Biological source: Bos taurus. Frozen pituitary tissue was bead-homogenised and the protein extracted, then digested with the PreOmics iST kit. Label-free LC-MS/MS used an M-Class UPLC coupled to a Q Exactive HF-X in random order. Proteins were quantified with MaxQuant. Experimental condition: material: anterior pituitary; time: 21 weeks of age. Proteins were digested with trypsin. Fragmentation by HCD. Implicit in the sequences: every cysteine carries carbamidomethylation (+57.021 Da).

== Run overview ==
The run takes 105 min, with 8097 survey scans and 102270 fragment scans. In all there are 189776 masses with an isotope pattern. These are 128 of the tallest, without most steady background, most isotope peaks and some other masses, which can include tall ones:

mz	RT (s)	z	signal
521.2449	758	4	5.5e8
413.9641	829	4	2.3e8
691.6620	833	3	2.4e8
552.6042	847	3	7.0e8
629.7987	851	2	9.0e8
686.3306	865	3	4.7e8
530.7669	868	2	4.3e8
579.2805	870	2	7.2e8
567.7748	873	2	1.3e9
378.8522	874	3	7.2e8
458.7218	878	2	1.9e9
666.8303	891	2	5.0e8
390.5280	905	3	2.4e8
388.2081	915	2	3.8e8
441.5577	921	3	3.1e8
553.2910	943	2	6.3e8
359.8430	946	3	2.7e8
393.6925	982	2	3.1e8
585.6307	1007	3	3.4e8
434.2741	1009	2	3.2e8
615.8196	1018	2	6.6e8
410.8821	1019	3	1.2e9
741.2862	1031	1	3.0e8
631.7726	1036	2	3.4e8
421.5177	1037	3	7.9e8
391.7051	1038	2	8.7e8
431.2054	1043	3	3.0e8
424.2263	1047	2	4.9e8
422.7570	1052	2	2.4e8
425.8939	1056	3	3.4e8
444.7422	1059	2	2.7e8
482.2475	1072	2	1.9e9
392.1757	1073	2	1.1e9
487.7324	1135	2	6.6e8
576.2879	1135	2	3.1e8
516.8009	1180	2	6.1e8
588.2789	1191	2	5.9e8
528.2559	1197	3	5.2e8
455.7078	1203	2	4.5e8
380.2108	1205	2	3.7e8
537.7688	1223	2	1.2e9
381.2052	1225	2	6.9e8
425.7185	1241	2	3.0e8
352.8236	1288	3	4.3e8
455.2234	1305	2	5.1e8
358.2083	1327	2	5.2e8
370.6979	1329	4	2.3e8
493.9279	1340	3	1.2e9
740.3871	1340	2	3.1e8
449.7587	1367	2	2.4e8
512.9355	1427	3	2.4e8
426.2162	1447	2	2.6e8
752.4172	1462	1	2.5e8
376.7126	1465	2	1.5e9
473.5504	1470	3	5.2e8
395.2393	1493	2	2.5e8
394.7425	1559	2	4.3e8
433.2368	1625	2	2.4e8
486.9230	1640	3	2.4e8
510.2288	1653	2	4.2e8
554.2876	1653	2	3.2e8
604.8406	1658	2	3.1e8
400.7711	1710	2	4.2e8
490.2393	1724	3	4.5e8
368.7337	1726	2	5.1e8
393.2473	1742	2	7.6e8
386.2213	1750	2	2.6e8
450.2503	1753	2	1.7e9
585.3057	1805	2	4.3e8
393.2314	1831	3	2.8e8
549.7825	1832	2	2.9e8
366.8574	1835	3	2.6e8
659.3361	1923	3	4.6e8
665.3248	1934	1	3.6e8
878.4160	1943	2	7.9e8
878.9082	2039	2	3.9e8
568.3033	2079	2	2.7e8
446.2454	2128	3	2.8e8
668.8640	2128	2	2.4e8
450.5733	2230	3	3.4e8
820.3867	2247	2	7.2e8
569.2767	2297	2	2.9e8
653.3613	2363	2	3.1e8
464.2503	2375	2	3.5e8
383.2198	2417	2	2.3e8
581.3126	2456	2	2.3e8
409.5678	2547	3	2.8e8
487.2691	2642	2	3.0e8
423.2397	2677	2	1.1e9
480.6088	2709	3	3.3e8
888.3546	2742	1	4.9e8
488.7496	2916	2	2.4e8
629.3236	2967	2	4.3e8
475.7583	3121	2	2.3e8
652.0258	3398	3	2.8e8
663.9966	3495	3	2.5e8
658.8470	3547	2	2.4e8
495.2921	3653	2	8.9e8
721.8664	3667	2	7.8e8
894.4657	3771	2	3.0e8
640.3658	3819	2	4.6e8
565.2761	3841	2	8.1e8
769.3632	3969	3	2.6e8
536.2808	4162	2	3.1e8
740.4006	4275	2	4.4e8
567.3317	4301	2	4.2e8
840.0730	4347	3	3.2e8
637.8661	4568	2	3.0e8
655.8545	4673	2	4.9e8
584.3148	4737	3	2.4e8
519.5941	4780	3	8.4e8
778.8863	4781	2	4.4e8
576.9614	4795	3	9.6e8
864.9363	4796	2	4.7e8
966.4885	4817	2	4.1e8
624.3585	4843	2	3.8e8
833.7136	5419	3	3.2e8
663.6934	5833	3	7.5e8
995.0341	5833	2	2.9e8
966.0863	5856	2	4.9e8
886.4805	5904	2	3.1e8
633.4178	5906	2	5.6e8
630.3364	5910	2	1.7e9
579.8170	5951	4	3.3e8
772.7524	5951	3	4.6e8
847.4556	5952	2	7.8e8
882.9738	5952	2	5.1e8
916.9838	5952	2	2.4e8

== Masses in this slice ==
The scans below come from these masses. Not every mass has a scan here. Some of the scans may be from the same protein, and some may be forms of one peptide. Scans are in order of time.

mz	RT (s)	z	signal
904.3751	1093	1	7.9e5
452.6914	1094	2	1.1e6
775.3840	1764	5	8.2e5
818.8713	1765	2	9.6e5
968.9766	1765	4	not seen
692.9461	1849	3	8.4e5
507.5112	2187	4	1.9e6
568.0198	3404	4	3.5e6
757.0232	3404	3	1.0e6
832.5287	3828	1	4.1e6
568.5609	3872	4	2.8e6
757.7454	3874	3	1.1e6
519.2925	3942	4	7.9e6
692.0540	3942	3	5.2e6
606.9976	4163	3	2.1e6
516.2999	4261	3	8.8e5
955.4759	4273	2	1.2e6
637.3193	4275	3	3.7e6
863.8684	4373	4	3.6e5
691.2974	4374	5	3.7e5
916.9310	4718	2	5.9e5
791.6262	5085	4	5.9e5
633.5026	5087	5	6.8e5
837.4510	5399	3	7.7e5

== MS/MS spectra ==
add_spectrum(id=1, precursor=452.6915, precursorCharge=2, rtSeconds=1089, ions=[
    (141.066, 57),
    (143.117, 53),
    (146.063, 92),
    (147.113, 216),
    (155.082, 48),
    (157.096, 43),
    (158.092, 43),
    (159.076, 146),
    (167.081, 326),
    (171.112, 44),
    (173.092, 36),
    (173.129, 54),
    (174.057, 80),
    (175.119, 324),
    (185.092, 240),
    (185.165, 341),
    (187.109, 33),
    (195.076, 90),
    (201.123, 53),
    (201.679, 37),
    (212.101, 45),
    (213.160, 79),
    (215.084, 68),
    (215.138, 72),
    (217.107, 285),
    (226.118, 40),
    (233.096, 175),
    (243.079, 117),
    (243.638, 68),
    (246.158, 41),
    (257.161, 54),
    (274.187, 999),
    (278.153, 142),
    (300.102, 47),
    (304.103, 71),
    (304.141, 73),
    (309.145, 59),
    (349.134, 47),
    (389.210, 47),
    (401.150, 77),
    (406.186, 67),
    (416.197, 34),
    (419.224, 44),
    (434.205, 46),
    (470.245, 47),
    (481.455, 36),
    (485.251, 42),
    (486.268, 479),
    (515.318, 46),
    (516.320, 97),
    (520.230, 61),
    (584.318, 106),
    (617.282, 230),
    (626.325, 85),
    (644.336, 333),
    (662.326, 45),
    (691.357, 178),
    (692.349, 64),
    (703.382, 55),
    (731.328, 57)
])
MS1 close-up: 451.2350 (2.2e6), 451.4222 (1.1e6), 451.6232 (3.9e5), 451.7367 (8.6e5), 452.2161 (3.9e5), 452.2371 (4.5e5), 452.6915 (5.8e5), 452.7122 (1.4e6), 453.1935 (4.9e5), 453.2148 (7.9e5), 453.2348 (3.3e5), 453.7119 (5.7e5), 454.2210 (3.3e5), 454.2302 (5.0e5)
Annotation: 146.063 = a1+, 158.092 = y1-NH3+, 174.057 = b1+, 175.119 = y1+, 246.158 = y2+, 309.145 = y5++, 406.186 = y3+, 520.230 = y4+, 617.282 = y5+, 731.328 = y6+
Match: [+42.0106]-MNPNCAR
Est. probability: 90%
Alternatives: n/a
From: LIM and SH3 domain protein 1 (LASP1, Q3B7M5)

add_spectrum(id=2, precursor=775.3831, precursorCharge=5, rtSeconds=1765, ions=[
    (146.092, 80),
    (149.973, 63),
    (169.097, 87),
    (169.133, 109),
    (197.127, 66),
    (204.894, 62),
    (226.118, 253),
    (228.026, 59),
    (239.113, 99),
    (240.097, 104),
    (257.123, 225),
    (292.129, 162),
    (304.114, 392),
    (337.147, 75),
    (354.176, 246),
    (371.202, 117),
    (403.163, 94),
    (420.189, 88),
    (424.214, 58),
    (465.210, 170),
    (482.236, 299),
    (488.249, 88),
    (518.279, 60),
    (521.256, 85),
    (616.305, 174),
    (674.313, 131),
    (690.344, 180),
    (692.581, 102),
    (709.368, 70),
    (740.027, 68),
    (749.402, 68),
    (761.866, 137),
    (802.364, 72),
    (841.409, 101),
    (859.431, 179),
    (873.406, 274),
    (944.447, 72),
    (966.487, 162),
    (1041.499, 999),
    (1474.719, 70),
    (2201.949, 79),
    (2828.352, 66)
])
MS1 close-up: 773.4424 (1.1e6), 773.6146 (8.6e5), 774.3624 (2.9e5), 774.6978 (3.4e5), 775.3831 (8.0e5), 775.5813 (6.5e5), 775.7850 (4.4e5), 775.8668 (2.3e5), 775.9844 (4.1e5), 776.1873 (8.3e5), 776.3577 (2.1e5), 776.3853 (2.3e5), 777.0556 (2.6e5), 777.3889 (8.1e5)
Annotation: 354.176 = internal-QQP, 420.189 = internal-YQQ, 424.214 = y4+, 482.236 = internal-QQQP, 488.249 = internal-PVYQ, 521.256 = y10++, 616.305 = internal-PVYQQ, 674.313 = y6+, 690.344 = b11++, 761.866 = y14++, 802.364 = y7+, 859.431 = b22+++, 873.406 = y8+, 944.447 = y9+, 966.487 = b17++, 1041.499 = y10+
Match: RPQEQQQPHHIPASTPVYQQPQQQPAAQSYGGYK
Est. probability: 90%
Alternatives: n/a
From: LIM and SH3 domain protein 1 (LASP1, Q3B7M5)

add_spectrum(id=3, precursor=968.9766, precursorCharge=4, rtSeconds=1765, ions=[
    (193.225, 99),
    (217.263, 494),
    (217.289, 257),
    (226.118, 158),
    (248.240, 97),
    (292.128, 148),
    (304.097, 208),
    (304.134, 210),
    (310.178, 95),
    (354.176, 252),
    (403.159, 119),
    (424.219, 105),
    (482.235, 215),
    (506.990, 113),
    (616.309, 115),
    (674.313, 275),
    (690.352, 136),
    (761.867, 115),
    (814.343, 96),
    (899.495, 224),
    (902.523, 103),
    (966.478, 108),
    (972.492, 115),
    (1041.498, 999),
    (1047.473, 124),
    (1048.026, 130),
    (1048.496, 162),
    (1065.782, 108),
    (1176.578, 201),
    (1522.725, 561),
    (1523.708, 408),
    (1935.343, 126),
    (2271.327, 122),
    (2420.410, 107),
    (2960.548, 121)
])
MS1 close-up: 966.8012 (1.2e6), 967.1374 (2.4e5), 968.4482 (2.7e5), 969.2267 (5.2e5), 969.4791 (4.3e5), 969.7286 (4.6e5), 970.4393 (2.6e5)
Same neutral mass as scan 2, in a different charge state and at about the same time. Recurring here: that scan's b11++, y4+, y6+, y10+ and y14++.
Annotation: 310.178 = y2+, 354.176 = internal-QQP, 424.219 = y4+, 482.235 = internal-QQQP, 616.309 = internal-PVYQQ, 674.313 = y6+, 690.352 = b11++, 761.867 = y14++, 1041.498 = y10+, 1048.026 = b18++, 1522.725 = y14+
Match: RPQEQQQPHHIPASTPVYQQPQQQPAAQSYGGYK
Est. probability: 60%
Alternatives: n/a
From: LIM and SH3 domain protein 1 (LASP1, Q3B7M5), if the peptide is right

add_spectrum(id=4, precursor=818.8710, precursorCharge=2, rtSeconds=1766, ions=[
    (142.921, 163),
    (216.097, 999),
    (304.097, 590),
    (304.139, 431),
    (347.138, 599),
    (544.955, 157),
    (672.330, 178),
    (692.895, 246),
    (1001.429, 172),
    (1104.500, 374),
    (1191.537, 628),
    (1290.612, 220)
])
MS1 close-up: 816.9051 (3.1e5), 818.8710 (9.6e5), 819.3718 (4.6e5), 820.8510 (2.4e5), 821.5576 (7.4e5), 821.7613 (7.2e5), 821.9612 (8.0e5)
Annotation: 216.097 = b2+, 347.138 = b3+, 1104.500 = y10+, 1191.537 = y11+, 1290.612 = y12+
Match: SQMVSPVTEDATEDK
Est. probability: 90%
Alternatives: n/a
From: Transmembrane p24 trafficking protein family member 8 (TMED8, E1BNI6)

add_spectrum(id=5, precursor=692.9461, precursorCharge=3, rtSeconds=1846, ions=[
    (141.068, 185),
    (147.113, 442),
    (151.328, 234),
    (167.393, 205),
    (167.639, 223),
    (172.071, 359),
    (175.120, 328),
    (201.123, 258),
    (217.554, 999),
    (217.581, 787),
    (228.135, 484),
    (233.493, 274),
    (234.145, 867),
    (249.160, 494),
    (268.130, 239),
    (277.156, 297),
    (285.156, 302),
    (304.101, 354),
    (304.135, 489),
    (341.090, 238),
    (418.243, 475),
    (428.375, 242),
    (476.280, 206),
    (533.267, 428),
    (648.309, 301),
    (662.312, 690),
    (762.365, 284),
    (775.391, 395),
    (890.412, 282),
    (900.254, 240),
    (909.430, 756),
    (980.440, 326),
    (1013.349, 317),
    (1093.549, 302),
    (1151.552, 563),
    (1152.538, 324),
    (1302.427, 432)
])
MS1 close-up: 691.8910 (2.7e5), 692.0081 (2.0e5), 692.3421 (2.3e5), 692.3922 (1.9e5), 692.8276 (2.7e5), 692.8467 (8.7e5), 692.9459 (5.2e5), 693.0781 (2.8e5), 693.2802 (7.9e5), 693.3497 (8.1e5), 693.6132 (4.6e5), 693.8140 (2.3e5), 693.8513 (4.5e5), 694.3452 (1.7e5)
Annotation: 147.113 = y1+, 341.090 = b3-H2O+, 418.243 = y3+, 533.267 = y4+, 662.312 = y5+, 775.391 = y6+, 890.412 = y7+, 900.254 = b7+, 1013.349 = b8+, 1302.427 = b11+
Match: CSQ[-17.0265]EDHCLSSDLEDDRK
Est. probability: 70%
Alternatives: n/a
From: LIM and cysteine-rich domains protein 1 (LMCD1, Q17QE2), if the peptide is right

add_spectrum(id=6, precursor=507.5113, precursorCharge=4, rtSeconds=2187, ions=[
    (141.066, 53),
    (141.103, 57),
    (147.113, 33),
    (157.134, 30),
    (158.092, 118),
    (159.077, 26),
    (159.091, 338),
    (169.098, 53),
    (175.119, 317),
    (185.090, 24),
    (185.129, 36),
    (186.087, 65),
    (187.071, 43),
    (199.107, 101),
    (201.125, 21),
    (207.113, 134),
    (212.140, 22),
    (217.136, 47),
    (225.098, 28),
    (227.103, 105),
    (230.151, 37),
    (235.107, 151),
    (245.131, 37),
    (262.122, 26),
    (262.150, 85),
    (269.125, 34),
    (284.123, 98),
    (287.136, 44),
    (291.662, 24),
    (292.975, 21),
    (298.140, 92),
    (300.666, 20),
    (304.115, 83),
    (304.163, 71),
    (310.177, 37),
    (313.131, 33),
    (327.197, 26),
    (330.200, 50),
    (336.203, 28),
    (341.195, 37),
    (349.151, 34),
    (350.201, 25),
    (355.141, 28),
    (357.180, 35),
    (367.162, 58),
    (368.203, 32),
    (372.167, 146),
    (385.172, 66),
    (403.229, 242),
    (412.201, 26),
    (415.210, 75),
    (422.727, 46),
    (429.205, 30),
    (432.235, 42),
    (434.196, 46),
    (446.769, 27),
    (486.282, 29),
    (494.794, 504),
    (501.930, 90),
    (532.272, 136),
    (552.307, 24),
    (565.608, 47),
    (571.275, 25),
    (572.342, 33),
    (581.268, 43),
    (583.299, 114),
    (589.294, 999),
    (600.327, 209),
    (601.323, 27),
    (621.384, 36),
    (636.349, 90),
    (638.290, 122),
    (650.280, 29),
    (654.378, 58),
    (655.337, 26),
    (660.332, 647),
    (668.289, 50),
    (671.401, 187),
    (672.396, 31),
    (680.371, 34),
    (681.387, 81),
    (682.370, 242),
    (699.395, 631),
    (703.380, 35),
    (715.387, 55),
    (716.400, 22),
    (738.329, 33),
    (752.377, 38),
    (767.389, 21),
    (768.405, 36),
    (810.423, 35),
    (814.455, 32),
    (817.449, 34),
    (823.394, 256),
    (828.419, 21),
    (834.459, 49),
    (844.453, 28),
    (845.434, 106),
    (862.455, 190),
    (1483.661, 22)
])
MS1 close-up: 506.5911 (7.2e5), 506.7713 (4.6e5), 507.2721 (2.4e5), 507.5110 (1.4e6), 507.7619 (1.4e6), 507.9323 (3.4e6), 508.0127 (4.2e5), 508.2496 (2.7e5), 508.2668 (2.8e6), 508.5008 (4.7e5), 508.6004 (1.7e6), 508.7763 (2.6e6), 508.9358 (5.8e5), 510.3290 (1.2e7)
Annotation: 158.092 = a2+, 159.091 = immonium W, 175.119 = y1+, 186.087 = b2+, 284.123 = internal-PAD, 298.140 = internal-PEA, 330.200 = y9+++, 355.141 = b3-NH3+, 368.203 = internal-PGGR, 372.167 = b3+, 385.172 = internal-PEAS, 486.282 = y9-NH3++, 494.794 = y9++, 552.307 = y10++, 621.384 = y5+, 636.349 = y12++, 715.387 = y14++
Match: NAWPEASPADPGGRPHLVR
Est. probability: 90%
Alternatives: n/a
From: Myelin basic protein (MBP, A0A3Q1MAL4)
Probably co-isolated: QFRPAVYAGEVER (3+, m/z 507.93): 304.163 = y2+, 403.229 = y3+, 432.235 = b3+, 532.272 = y4+, 589.294 = y5+, 600.327 = b5+, 660.332 = y6+, 699.395 = b6+, 823.394 = y7+, 862.455 = b7+

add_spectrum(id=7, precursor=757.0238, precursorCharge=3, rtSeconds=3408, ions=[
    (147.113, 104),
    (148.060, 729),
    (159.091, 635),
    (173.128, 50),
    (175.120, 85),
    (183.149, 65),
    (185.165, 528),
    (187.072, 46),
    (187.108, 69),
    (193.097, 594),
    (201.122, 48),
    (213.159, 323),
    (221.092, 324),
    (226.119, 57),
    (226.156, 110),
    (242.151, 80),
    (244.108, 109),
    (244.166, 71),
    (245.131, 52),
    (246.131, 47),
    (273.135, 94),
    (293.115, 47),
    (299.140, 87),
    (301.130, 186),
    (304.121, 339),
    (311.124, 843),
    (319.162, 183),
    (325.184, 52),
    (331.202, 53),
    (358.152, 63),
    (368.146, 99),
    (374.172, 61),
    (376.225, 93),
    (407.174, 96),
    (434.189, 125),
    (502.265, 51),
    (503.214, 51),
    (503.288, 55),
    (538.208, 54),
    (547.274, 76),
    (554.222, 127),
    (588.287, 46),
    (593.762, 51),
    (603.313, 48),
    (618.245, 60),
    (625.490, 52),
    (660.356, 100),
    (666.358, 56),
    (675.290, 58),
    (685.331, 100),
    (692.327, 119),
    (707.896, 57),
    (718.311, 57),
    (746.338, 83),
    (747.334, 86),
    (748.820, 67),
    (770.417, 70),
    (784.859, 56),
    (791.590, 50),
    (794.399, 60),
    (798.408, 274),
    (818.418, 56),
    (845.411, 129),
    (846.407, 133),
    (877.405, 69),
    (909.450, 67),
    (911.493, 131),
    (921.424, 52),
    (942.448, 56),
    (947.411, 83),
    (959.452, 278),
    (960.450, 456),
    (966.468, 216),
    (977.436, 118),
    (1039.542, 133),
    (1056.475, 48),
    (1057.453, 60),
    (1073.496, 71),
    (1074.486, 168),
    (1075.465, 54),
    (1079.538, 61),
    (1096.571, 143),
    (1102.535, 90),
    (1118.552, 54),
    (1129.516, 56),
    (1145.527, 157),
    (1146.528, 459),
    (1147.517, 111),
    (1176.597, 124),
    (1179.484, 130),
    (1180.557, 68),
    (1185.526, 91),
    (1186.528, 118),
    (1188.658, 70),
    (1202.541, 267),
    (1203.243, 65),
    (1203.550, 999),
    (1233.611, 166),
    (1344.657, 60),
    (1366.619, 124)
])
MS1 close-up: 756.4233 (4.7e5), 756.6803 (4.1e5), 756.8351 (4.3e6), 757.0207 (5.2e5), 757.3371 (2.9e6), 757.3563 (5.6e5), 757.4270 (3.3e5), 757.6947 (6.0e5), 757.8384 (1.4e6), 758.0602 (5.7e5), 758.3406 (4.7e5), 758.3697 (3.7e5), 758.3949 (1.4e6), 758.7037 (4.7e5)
Annotation: 147.113 = y1+, 185.165 = a2+, 213.159 = b2+, 319.162 = y3+, 376.225 = b3+, 434.189 = y4+, 547.274 = y5+, 660.356 = y6+
Match: IVYYYHDADGQFHLIDGDK
Est. probability: 90%
Alternatives: n/a
From: Phosphoacetylglucosamine mutase (PGM3, A0A3Q1LUV2)

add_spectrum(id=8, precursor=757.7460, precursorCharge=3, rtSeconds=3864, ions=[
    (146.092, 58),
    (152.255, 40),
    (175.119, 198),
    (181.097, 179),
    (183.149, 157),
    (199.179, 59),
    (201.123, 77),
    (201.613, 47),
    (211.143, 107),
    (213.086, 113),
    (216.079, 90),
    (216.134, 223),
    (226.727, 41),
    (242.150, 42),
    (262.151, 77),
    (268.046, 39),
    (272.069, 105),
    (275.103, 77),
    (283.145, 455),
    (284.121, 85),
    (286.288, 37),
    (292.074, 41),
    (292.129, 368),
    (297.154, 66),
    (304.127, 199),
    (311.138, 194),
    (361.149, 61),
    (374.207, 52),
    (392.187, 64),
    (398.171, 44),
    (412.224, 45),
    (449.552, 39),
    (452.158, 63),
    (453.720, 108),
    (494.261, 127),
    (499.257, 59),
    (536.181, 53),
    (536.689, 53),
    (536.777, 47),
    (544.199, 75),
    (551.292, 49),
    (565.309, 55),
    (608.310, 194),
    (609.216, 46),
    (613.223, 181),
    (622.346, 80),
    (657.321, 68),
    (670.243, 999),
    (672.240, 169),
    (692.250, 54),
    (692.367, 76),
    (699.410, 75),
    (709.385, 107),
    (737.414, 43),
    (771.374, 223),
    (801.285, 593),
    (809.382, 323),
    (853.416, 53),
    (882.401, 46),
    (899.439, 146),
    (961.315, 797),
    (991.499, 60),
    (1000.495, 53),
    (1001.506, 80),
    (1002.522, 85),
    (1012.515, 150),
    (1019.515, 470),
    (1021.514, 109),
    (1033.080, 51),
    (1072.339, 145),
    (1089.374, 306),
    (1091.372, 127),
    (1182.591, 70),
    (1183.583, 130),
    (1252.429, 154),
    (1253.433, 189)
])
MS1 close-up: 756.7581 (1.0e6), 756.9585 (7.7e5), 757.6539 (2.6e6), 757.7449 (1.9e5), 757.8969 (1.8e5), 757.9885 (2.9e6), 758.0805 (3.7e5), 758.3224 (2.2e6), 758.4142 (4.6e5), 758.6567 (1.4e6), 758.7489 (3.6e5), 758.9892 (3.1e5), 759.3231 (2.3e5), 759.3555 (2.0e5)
Annotation: 175.119 = y1+, 297.154 = b3-H2O+, 374.207 = b7-NH3++, 551.292 = y5+, 565.309 = b5+, 608.310 = y6+, 771.374 = y7+, 882.401 = y8-NH3+, 899.439 = y8+, 1012.515 = y9+
Match: QSVLHAKPDGLILQYGTAGFR
Est. probability: 90%
Alternatives: n/a
From: Phosphoacetylglucosamine mutase (PGM3, A0A3Q1LUV2)

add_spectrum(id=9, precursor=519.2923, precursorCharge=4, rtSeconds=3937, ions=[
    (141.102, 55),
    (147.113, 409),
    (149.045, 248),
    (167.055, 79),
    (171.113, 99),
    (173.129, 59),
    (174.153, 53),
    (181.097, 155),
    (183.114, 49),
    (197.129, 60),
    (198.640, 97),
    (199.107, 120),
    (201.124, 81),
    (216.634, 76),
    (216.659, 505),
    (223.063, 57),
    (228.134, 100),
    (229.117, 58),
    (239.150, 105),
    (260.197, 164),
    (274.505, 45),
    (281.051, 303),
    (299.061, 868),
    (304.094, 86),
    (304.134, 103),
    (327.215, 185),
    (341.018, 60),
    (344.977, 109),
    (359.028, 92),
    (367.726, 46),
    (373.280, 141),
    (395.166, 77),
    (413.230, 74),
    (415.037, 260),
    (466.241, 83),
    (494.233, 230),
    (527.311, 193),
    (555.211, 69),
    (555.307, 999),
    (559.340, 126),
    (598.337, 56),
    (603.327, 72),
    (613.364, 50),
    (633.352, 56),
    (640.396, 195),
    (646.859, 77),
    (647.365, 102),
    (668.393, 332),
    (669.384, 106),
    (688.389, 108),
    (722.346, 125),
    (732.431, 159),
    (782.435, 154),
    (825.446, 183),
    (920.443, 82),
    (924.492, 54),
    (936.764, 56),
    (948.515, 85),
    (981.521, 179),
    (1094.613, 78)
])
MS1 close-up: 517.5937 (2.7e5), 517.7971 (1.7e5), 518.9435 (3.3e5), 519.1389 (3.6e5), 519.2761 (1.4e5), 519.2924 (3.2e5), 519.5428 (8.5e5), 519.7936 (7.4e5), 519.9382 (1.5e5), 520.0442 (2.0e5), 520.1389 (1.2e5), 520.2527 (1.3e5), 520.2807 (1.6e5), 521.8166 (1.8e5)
Annotation: 147.113 = y1+, 239.150 = b2-NH3+, 260.197 = y2+, 327.215 = b3+, 373.280 = y3+, 413.230 = y7++, 527.311 = a5+, 555.307 = b5+, 559.340 = y5+, 598.337 = y11++, 640.396 = a6+, 646.859 = y12++, 647.365 = y12++ isotope, 668.393 = b6+, 688.389 = y6+, 782.435 = b7+, 825.446 = y7+, 981.521 = y9+, 1094.613 = y10+
Match: VRAPMLNPTLGVHEADLLK
Est. probability: 99%
Alternatives: n/a
From: NAD(P) transhydrogenase, mitochondrial (NNT, P11024)

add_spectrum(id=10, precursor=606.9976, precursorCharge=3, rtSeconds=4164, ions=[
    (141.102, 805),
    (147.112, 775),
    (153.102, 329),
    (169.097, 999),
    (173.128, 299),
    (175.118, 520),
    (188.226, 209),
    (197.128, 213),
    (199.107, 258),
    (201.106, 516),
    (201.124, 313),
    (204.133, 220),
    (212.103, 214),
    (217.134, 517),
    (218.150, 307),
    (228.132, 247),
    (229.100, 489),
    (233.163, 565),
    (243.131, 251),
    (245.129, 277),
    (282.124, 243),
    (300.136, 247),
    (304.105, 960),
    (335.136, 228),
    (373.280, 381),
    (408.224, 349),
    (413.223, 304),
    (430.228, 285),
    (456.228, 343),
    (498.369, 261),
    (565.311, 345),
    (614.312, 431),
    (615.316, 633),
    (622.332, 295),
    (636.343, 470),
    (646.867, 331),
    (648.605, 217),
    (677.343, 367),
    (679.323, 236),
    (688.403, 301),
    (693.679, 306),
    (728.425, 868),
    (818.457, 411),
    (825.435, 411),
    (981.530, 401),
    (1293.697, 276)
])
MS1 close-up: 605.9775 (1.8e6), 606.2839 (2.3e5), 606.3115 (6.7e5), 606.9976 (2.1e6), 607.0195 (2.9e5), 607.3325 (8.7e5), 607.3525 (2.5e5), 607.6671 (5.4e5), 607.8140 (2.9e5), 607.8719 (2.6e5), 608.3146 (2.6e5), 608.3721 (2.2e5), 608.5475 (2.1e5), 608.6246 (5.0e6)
Relative to scan 9, the neutral mass is about 255.17 Da lighter. Shared peaks include scan 9's y1+, y3+, y7+, y9+ and y12++. Shifted by that mass: that scan's b5+ to 300.136 (b3+ here), b6+ to 413.223 (b4+ here).
Annotation: 141.102 = a2+, 147.112 = y1+, 169.097 = b2+, 282.124 = b3-H2O+, 300.136 = b3+, 373.280 = y3+, 413.223 = b4+, 456.228 = internal-PMLN, 646.867 = y12++, 825.435 = y7+, 981.530 = y9+
Match: APMLNPTLGVHEADLLK
Est. probability: 99%
Alternatives: n/a
From: NAD(P) transhydrogenase, mitochondrial (NNT, P11024)

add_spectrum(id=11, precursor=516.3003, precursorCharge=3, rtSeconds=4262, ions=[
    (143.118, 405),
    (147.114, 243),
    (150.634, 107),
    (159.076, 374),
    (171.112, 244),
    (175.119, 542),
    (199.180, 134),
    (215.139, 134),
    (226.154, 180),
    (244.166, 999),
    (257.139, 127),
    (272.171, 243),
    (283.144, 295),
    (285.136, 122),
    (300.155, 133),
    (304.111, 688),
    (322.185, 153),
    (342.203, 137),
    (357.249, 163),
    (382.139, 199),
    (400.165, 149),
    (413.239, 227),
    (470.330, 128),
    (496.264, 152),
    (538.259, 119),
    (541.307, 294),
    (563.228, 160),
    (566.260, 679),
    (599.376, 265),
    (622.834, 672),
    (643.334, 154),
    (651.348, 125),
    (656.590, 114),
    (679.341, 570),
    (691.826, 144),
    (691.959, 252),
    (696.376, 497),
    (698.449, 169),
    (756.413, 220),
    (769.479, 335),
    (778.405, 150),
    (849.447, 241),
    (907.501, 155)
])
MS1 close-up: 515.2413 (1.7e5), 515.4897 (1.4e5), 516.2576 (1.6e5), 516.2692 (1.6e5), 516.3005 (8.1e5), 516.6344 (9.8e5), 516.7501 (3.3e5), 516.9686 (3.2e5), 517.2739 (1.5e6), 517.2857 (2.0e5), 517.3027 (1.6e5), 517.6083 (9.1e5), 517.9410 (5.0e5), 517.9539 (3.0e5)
Annotation: 147.114 = y1+, 226.154 = y2-H2O+, 244.166 = y2+, 300.155 = internal-AVE, 322.185 = b3+, 342.203 = internal-VEL, 357.249 = y3+, 382.139 = internal-HED, 413.239 = internal-AVEL, 470.330 = y4+, 538.259 = a5+, 566.260 = b5+, 599.376 = y5+, 651.348 = a6+, 679.341 = b6+, 698.449 = y6+, 769.479 = y7+, 778.405 = b7+, 849.447 = b8+
Match: AIHEDIVAVELLPK
Est. probability: 99%
Alternatives: n/a
From: Exosome complex exonuclease RRP44 (DIS3, F1N1R4)

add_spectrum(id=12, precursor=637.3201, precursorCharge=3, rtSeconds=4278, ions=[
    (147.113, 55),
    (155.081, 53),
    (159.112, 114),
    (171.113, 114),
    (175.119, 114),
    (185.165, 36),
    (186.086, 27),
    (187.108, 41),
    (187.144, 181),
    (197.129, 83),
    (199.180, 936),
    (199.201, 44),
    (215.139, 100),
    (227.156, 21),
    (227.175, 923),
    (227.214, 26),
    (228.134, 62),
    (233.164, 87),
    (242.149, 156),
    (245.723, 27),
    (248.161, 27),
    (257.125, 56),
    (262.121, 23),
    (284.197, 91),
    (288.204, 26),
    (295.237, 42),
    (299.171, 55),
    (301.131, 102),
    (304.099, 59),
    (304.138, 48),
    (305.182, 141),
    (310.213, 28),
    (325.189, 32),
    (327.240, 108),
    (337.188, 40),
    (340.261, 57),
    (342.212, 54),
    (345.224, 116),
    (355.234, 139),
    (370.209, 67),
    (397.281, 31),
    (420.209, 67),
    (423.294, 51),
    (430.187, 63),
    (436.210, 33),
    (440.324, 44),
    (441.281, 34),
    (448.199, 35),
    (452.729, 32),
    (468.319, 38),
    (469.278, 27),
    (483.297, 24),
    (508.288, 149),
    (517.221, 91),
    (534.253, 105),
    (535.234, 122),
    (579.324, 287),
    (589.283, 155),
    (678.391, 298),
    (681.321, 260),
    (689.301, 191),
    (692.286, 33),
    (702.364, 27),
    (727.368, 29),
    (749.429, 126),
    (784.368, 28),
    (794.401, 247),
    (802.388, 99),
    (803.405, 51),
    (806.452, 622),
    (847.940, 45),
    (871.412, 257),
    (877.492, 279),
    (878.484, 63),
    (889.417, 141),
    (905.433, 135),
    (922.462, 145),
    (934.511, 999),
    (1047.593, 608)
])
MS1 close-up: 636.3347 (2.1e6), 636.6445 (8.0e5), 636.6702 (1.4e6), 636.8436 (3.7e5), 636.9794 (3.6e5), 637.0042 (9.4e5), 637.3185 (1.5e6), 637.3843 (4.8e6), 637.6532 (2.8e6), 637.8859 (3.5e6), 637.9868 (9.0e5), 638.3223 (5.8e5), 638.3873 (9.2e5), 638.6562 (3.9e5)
Annotation: 147.113 = y1+, 248.161 = y2+, 301.131 = b2+, 305.182 = y3+, 420.209 = y4+, 430.187 = b3-H2O+, 436.210 = b8-H2O++, 448.199 = b3+, 452.729 = y8-H2O++, 517.221 = b4-H2O+, 534.253 = y5+, 535.234 = b4+, 681.321 = y6+, 689.301 = b6+, 794.401 = y7+, 802.388 = b7+, 871.412 = b8-H2O+, 889.417 = b8+, 905.433 = y8-NH3+, 922.462 = y8+
Match: HYFSPGLSVQLFNDGTK
Est. probability: 99%
Alternatives: n/a
From: Phosphoacetylglucosamine mutase (PGM3, A0A3Q1LUV2)
Probably co-isolated: LLLGAGAVAYGIR (2+, m/z 637.38): 175.119 = y1+, 227.175 = b2+, 288.204 = y2+, 340.261 = b3+, 345.224 = y3+, 397.281 = b4+, 468.319 = b5+, 508.288 = y4+, 579.324 = y5+, 678.391 = y6+, 749.429 = y7+, 806.452 = y8+, 877.492 = y9+, 934.511 = y10+, 1047.593 = y11+

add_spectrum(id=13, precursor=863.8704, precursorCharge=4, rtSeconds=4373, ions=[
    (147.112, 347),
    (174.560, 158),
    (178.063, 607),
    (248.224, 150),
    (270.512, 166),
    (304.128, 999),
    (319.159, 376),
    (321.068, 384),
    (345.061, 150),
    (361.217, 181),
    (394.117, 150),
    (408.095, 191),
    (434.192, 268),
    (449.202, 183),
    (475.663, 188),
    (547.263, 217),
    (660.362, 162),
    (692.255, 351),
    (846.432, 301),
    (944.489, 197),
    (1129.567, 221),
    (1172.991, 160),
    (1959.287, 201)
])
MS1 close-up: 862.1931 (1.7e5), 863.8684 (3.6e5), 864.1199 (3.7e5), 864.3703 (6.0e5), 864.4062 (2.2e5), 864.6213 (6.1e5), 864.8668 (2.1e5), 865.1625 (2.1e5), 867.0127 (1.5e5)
Compared with scan 7, this peptide measures about 1183.40 Da heavier. The peaks in common include that scan's y1+, y3+, y4+, y5+ and y6+.
Annotation: 147.112 = y1+, 319.159 = y3+, 321.068 = b2+, 408.095 = b3+, 434.192 = y4+, 547.263 = y5+, 660.362 = y6+, 944.489 = y8+, 1129.567 = y10+
Match: CCSFDGDADRIVYYYHDADGQFHLIDGDK
Est. probability: 90%
Alternatives: n/a
From: Phosphoacetylglucosamine mutase (PGM3, A0A3Q1LUV2)

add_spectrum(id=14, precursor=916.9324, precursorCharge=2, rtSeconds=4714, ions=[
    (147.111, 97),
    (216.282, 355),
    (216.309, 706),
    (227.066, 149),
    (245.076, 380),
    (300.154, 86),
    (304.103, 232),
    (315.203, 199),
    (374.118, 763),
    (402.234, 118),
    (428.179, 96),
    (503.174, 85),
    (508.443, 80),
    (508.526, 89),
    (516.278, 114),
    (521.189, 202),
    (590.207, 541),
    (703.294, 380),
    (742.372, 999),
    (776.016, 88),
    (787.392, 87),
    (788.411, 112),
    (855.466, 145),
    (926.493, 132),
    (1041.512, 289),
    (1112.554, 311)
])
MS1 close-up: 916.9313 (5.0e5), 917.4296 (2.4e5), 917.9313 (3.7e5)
Annotation: 147.111 = y1+, 227.066 = b2-H2O+, 245.076 = b2+, 300.154 = internal-LAD, 315.203 = y3+, 374.118 = b3+, 402.234 = y4+, 428.179 = internal-PENS, 503.174 = b4-H2O+, 516.278 = y5+, 521.189 = b4+, 590.207 = b5-H2O+, 703.294 = b6-H2O+, 742.372 = y7+, 855.466 = y8+, 926.493 = y9+, 1041.512 = y10+, 1112.554 = y11+
Match: [+42.0106]-SDEFSLADALPENSPAK
Est. probability: 99%
Alternatives: n/a
From: MAPK-interacting and spindle-stabilizing protein-like (MAPK1IP1L, Q5E9L3)

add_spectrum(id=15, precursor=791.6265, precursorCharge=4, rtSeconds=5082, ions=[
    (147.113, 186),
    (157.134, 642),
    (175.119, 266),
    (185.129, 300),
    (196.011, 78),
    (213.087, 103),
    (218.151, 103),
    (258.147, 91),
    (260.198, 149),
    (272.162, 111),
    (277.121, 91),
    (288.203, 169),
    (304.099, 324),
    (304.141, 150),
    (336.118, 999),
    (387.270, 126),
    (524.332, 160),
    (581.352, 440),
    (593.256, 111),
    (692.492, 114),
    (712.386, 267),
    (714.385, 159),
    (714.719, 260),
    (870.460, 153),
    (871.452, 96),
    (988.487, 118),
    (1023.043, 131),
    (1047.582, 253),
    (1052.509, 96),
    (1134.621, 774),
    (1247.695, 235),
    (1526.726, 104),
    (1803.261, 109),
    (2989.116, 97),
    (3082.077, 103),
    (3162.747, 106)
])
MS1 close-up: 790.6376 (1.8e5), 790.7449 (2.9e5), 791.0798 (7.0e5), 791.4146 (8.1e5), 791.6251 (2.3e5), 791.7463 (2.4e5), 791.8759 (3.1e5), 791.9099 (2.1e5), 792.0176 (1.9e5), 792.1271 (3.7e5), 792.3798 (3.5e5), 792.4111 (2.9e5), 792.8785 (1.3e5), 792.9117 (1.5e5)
Annotation: 157.134 = a2+, 175.119 = y1+, 185.129 = b2+, 272.162 = b3+, 288.203 = y2+, 387.270 = y3+, 524.332 = y4+, 581.352 = y5+, 712.386 = y6+, 870.460 = y8+, 988.487 = b9+, 1526.726 = b13+
Match: AISPDKDNFYFEVKDDFDFGTMGHVIR
Est. probability: 90%
Alternatives: n/a
From: NAD(P) transhydrogenase, mitochondrial (NNT, P11024)
Probably co-isolated: DGYISNGELFQVLK (2+, m/z 791.91): 147.113 = y1+, 260.198 = y2+, 336.118 = b3+, 1047.582 = y9+, 1134.621 = y10+, 1247.695 = y11+

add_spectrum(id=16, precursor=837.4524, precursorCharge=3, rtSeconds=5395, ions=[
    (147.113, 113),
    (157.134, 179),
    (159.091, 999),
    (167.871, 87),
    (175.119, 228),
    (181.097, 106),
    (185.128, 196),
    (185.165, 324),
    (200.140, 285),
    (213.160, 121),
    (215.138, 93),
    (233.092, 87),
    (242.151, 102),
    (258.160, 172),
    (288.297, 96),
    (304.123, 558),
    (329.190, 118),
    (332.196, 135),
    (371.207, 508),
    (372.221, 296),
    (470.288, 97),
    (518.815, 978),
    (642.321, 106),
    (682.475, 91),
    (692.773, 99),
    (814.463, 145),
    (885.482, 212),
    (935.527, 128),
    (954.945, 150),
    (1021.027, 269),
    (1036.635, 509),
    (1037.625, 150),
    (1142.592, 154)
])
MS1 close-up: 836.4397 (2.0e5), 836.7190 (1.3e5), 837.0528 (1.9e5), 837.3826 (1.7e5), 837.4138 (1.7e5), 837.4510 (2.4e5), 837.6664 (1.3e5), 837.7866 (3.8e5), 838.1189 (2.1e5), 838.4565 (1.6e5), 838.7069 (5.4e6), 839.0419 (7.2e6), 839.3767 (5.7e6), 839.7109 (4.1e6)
Annotation: 157.134 = a2+, 159.091 = immonium W, 175.119 = y1+, 185.128 = b2+, 215.138 = internal-LT, 371.207 = b3+, 470.288 = y8++, 518.815 = y9++, 642.321 = b6+, 885.482 = y16++, 1021.027 = y19++, 1036.635 = y9+
Match: LAWVGDVFTTTPADPRPLTSPLR
Est. probability: 90%
Alternatives: n/a
From: Proline rich coiled-coil 2A (PRRC2A, E1BAF6)

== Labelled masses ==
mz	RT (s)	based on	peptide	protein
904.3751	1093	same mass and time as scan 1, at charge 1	[+42.0106]-MNPNCAR	LASP1
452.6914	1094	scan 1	[+42.0106]-MNPNCAR	LASP1
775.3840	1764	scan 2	RPQEQQQPHHIPASTPVYQQPQQQPAAQSYGGYK	LASP1
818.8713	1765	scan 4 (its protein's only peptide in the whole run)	SQMVSPVTEDATEDK	TMED8 (rests on one peptide)
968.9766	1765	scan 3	RPQEQQQPHHIPASTPVYQQPQQQPAAQSYGGYK (uncertain)	LASP1, if the peptide is right
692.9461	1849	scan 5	CSQ[-17.0265]EDHCLSSDLEDDRK (uncertain)	LMCD1, if the peptide is right
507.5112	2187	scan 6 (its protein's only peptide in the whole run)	NAWPEASPADPGGRPHLVR	MBP (rests on one peptide)
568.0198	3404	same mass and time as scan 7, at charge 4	IVYYYHDADGQFHLIDGDK	PGM3
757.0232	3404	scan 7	IVYYYHDADGQFHLIDGDK	PGM3
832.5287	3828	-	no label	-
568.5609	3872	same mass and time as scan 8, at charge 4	QSVLHAKPDGLILQYGTAGFR	PGM3
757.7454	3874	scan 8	QSVLHAKPDGLILQYGTAGFR	PGM3
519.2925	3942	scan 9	VRAPMLNPTLGVHEADLLK	NNT
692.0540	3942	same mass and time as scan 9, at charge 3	VRAPMLNPTLGVHEADLLK	NNT
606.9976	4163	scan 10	APMLNPTLGVHEADLLK	NNT
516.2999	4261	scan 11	AIHEDIVAVELLPK	DIS3
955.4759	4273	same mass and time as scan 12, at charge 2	HYFSPGLSVQLFNDGTK	PGM3
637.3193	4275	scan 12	HYFSPGLSVQLFNDGTK	PGM3
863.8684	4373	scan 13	CCSFDGDADRIVYYYHDADGQFHLIDGDK	PGM3
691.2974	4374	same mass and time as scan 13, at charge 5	CCSFDGDADRIVYYYHDADGQFHLIDGDK	PGM3
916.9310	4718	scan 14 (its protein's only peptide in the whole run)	[+42.0106]-SDEFSLADALPENSPAK	MAPK1IP1L (rests on one peptide)
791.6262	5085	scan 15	AISPDKDNFYFEVKDDFDFGTMGHVIR	NNT
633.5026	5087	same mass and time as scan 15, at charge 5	AISPDKDNFYFEVKDDFDFGTMGHVIR	NNT
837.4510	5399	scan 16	LAWVGDVFTTTPADPRPLTSPLR	PRRC2A

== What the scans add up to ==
- Scans 1 and 2: 2 peptides of LIM and SH3 domain protein 1 (LASP1, Q3B7M5). These scans cover residues 1-7 and 153-186 of its 260 residues. Scan 3 may belong here too.
- Scans 7, 8, 12 and 13: 4 peptides of Phosphoacetylglucosamine mutase (PGM3, A0A3Q1LUV2). These scans cover residues 190-210, 407-423 and 453-481 of its 723 residues.
- Scans 9, 10 and 15: 3 peptides of NAD(P) transhydrogenase, mitochondrial (NNT, P11024). These scans cover residues 128-146 and 398-424 of its 1086 residues.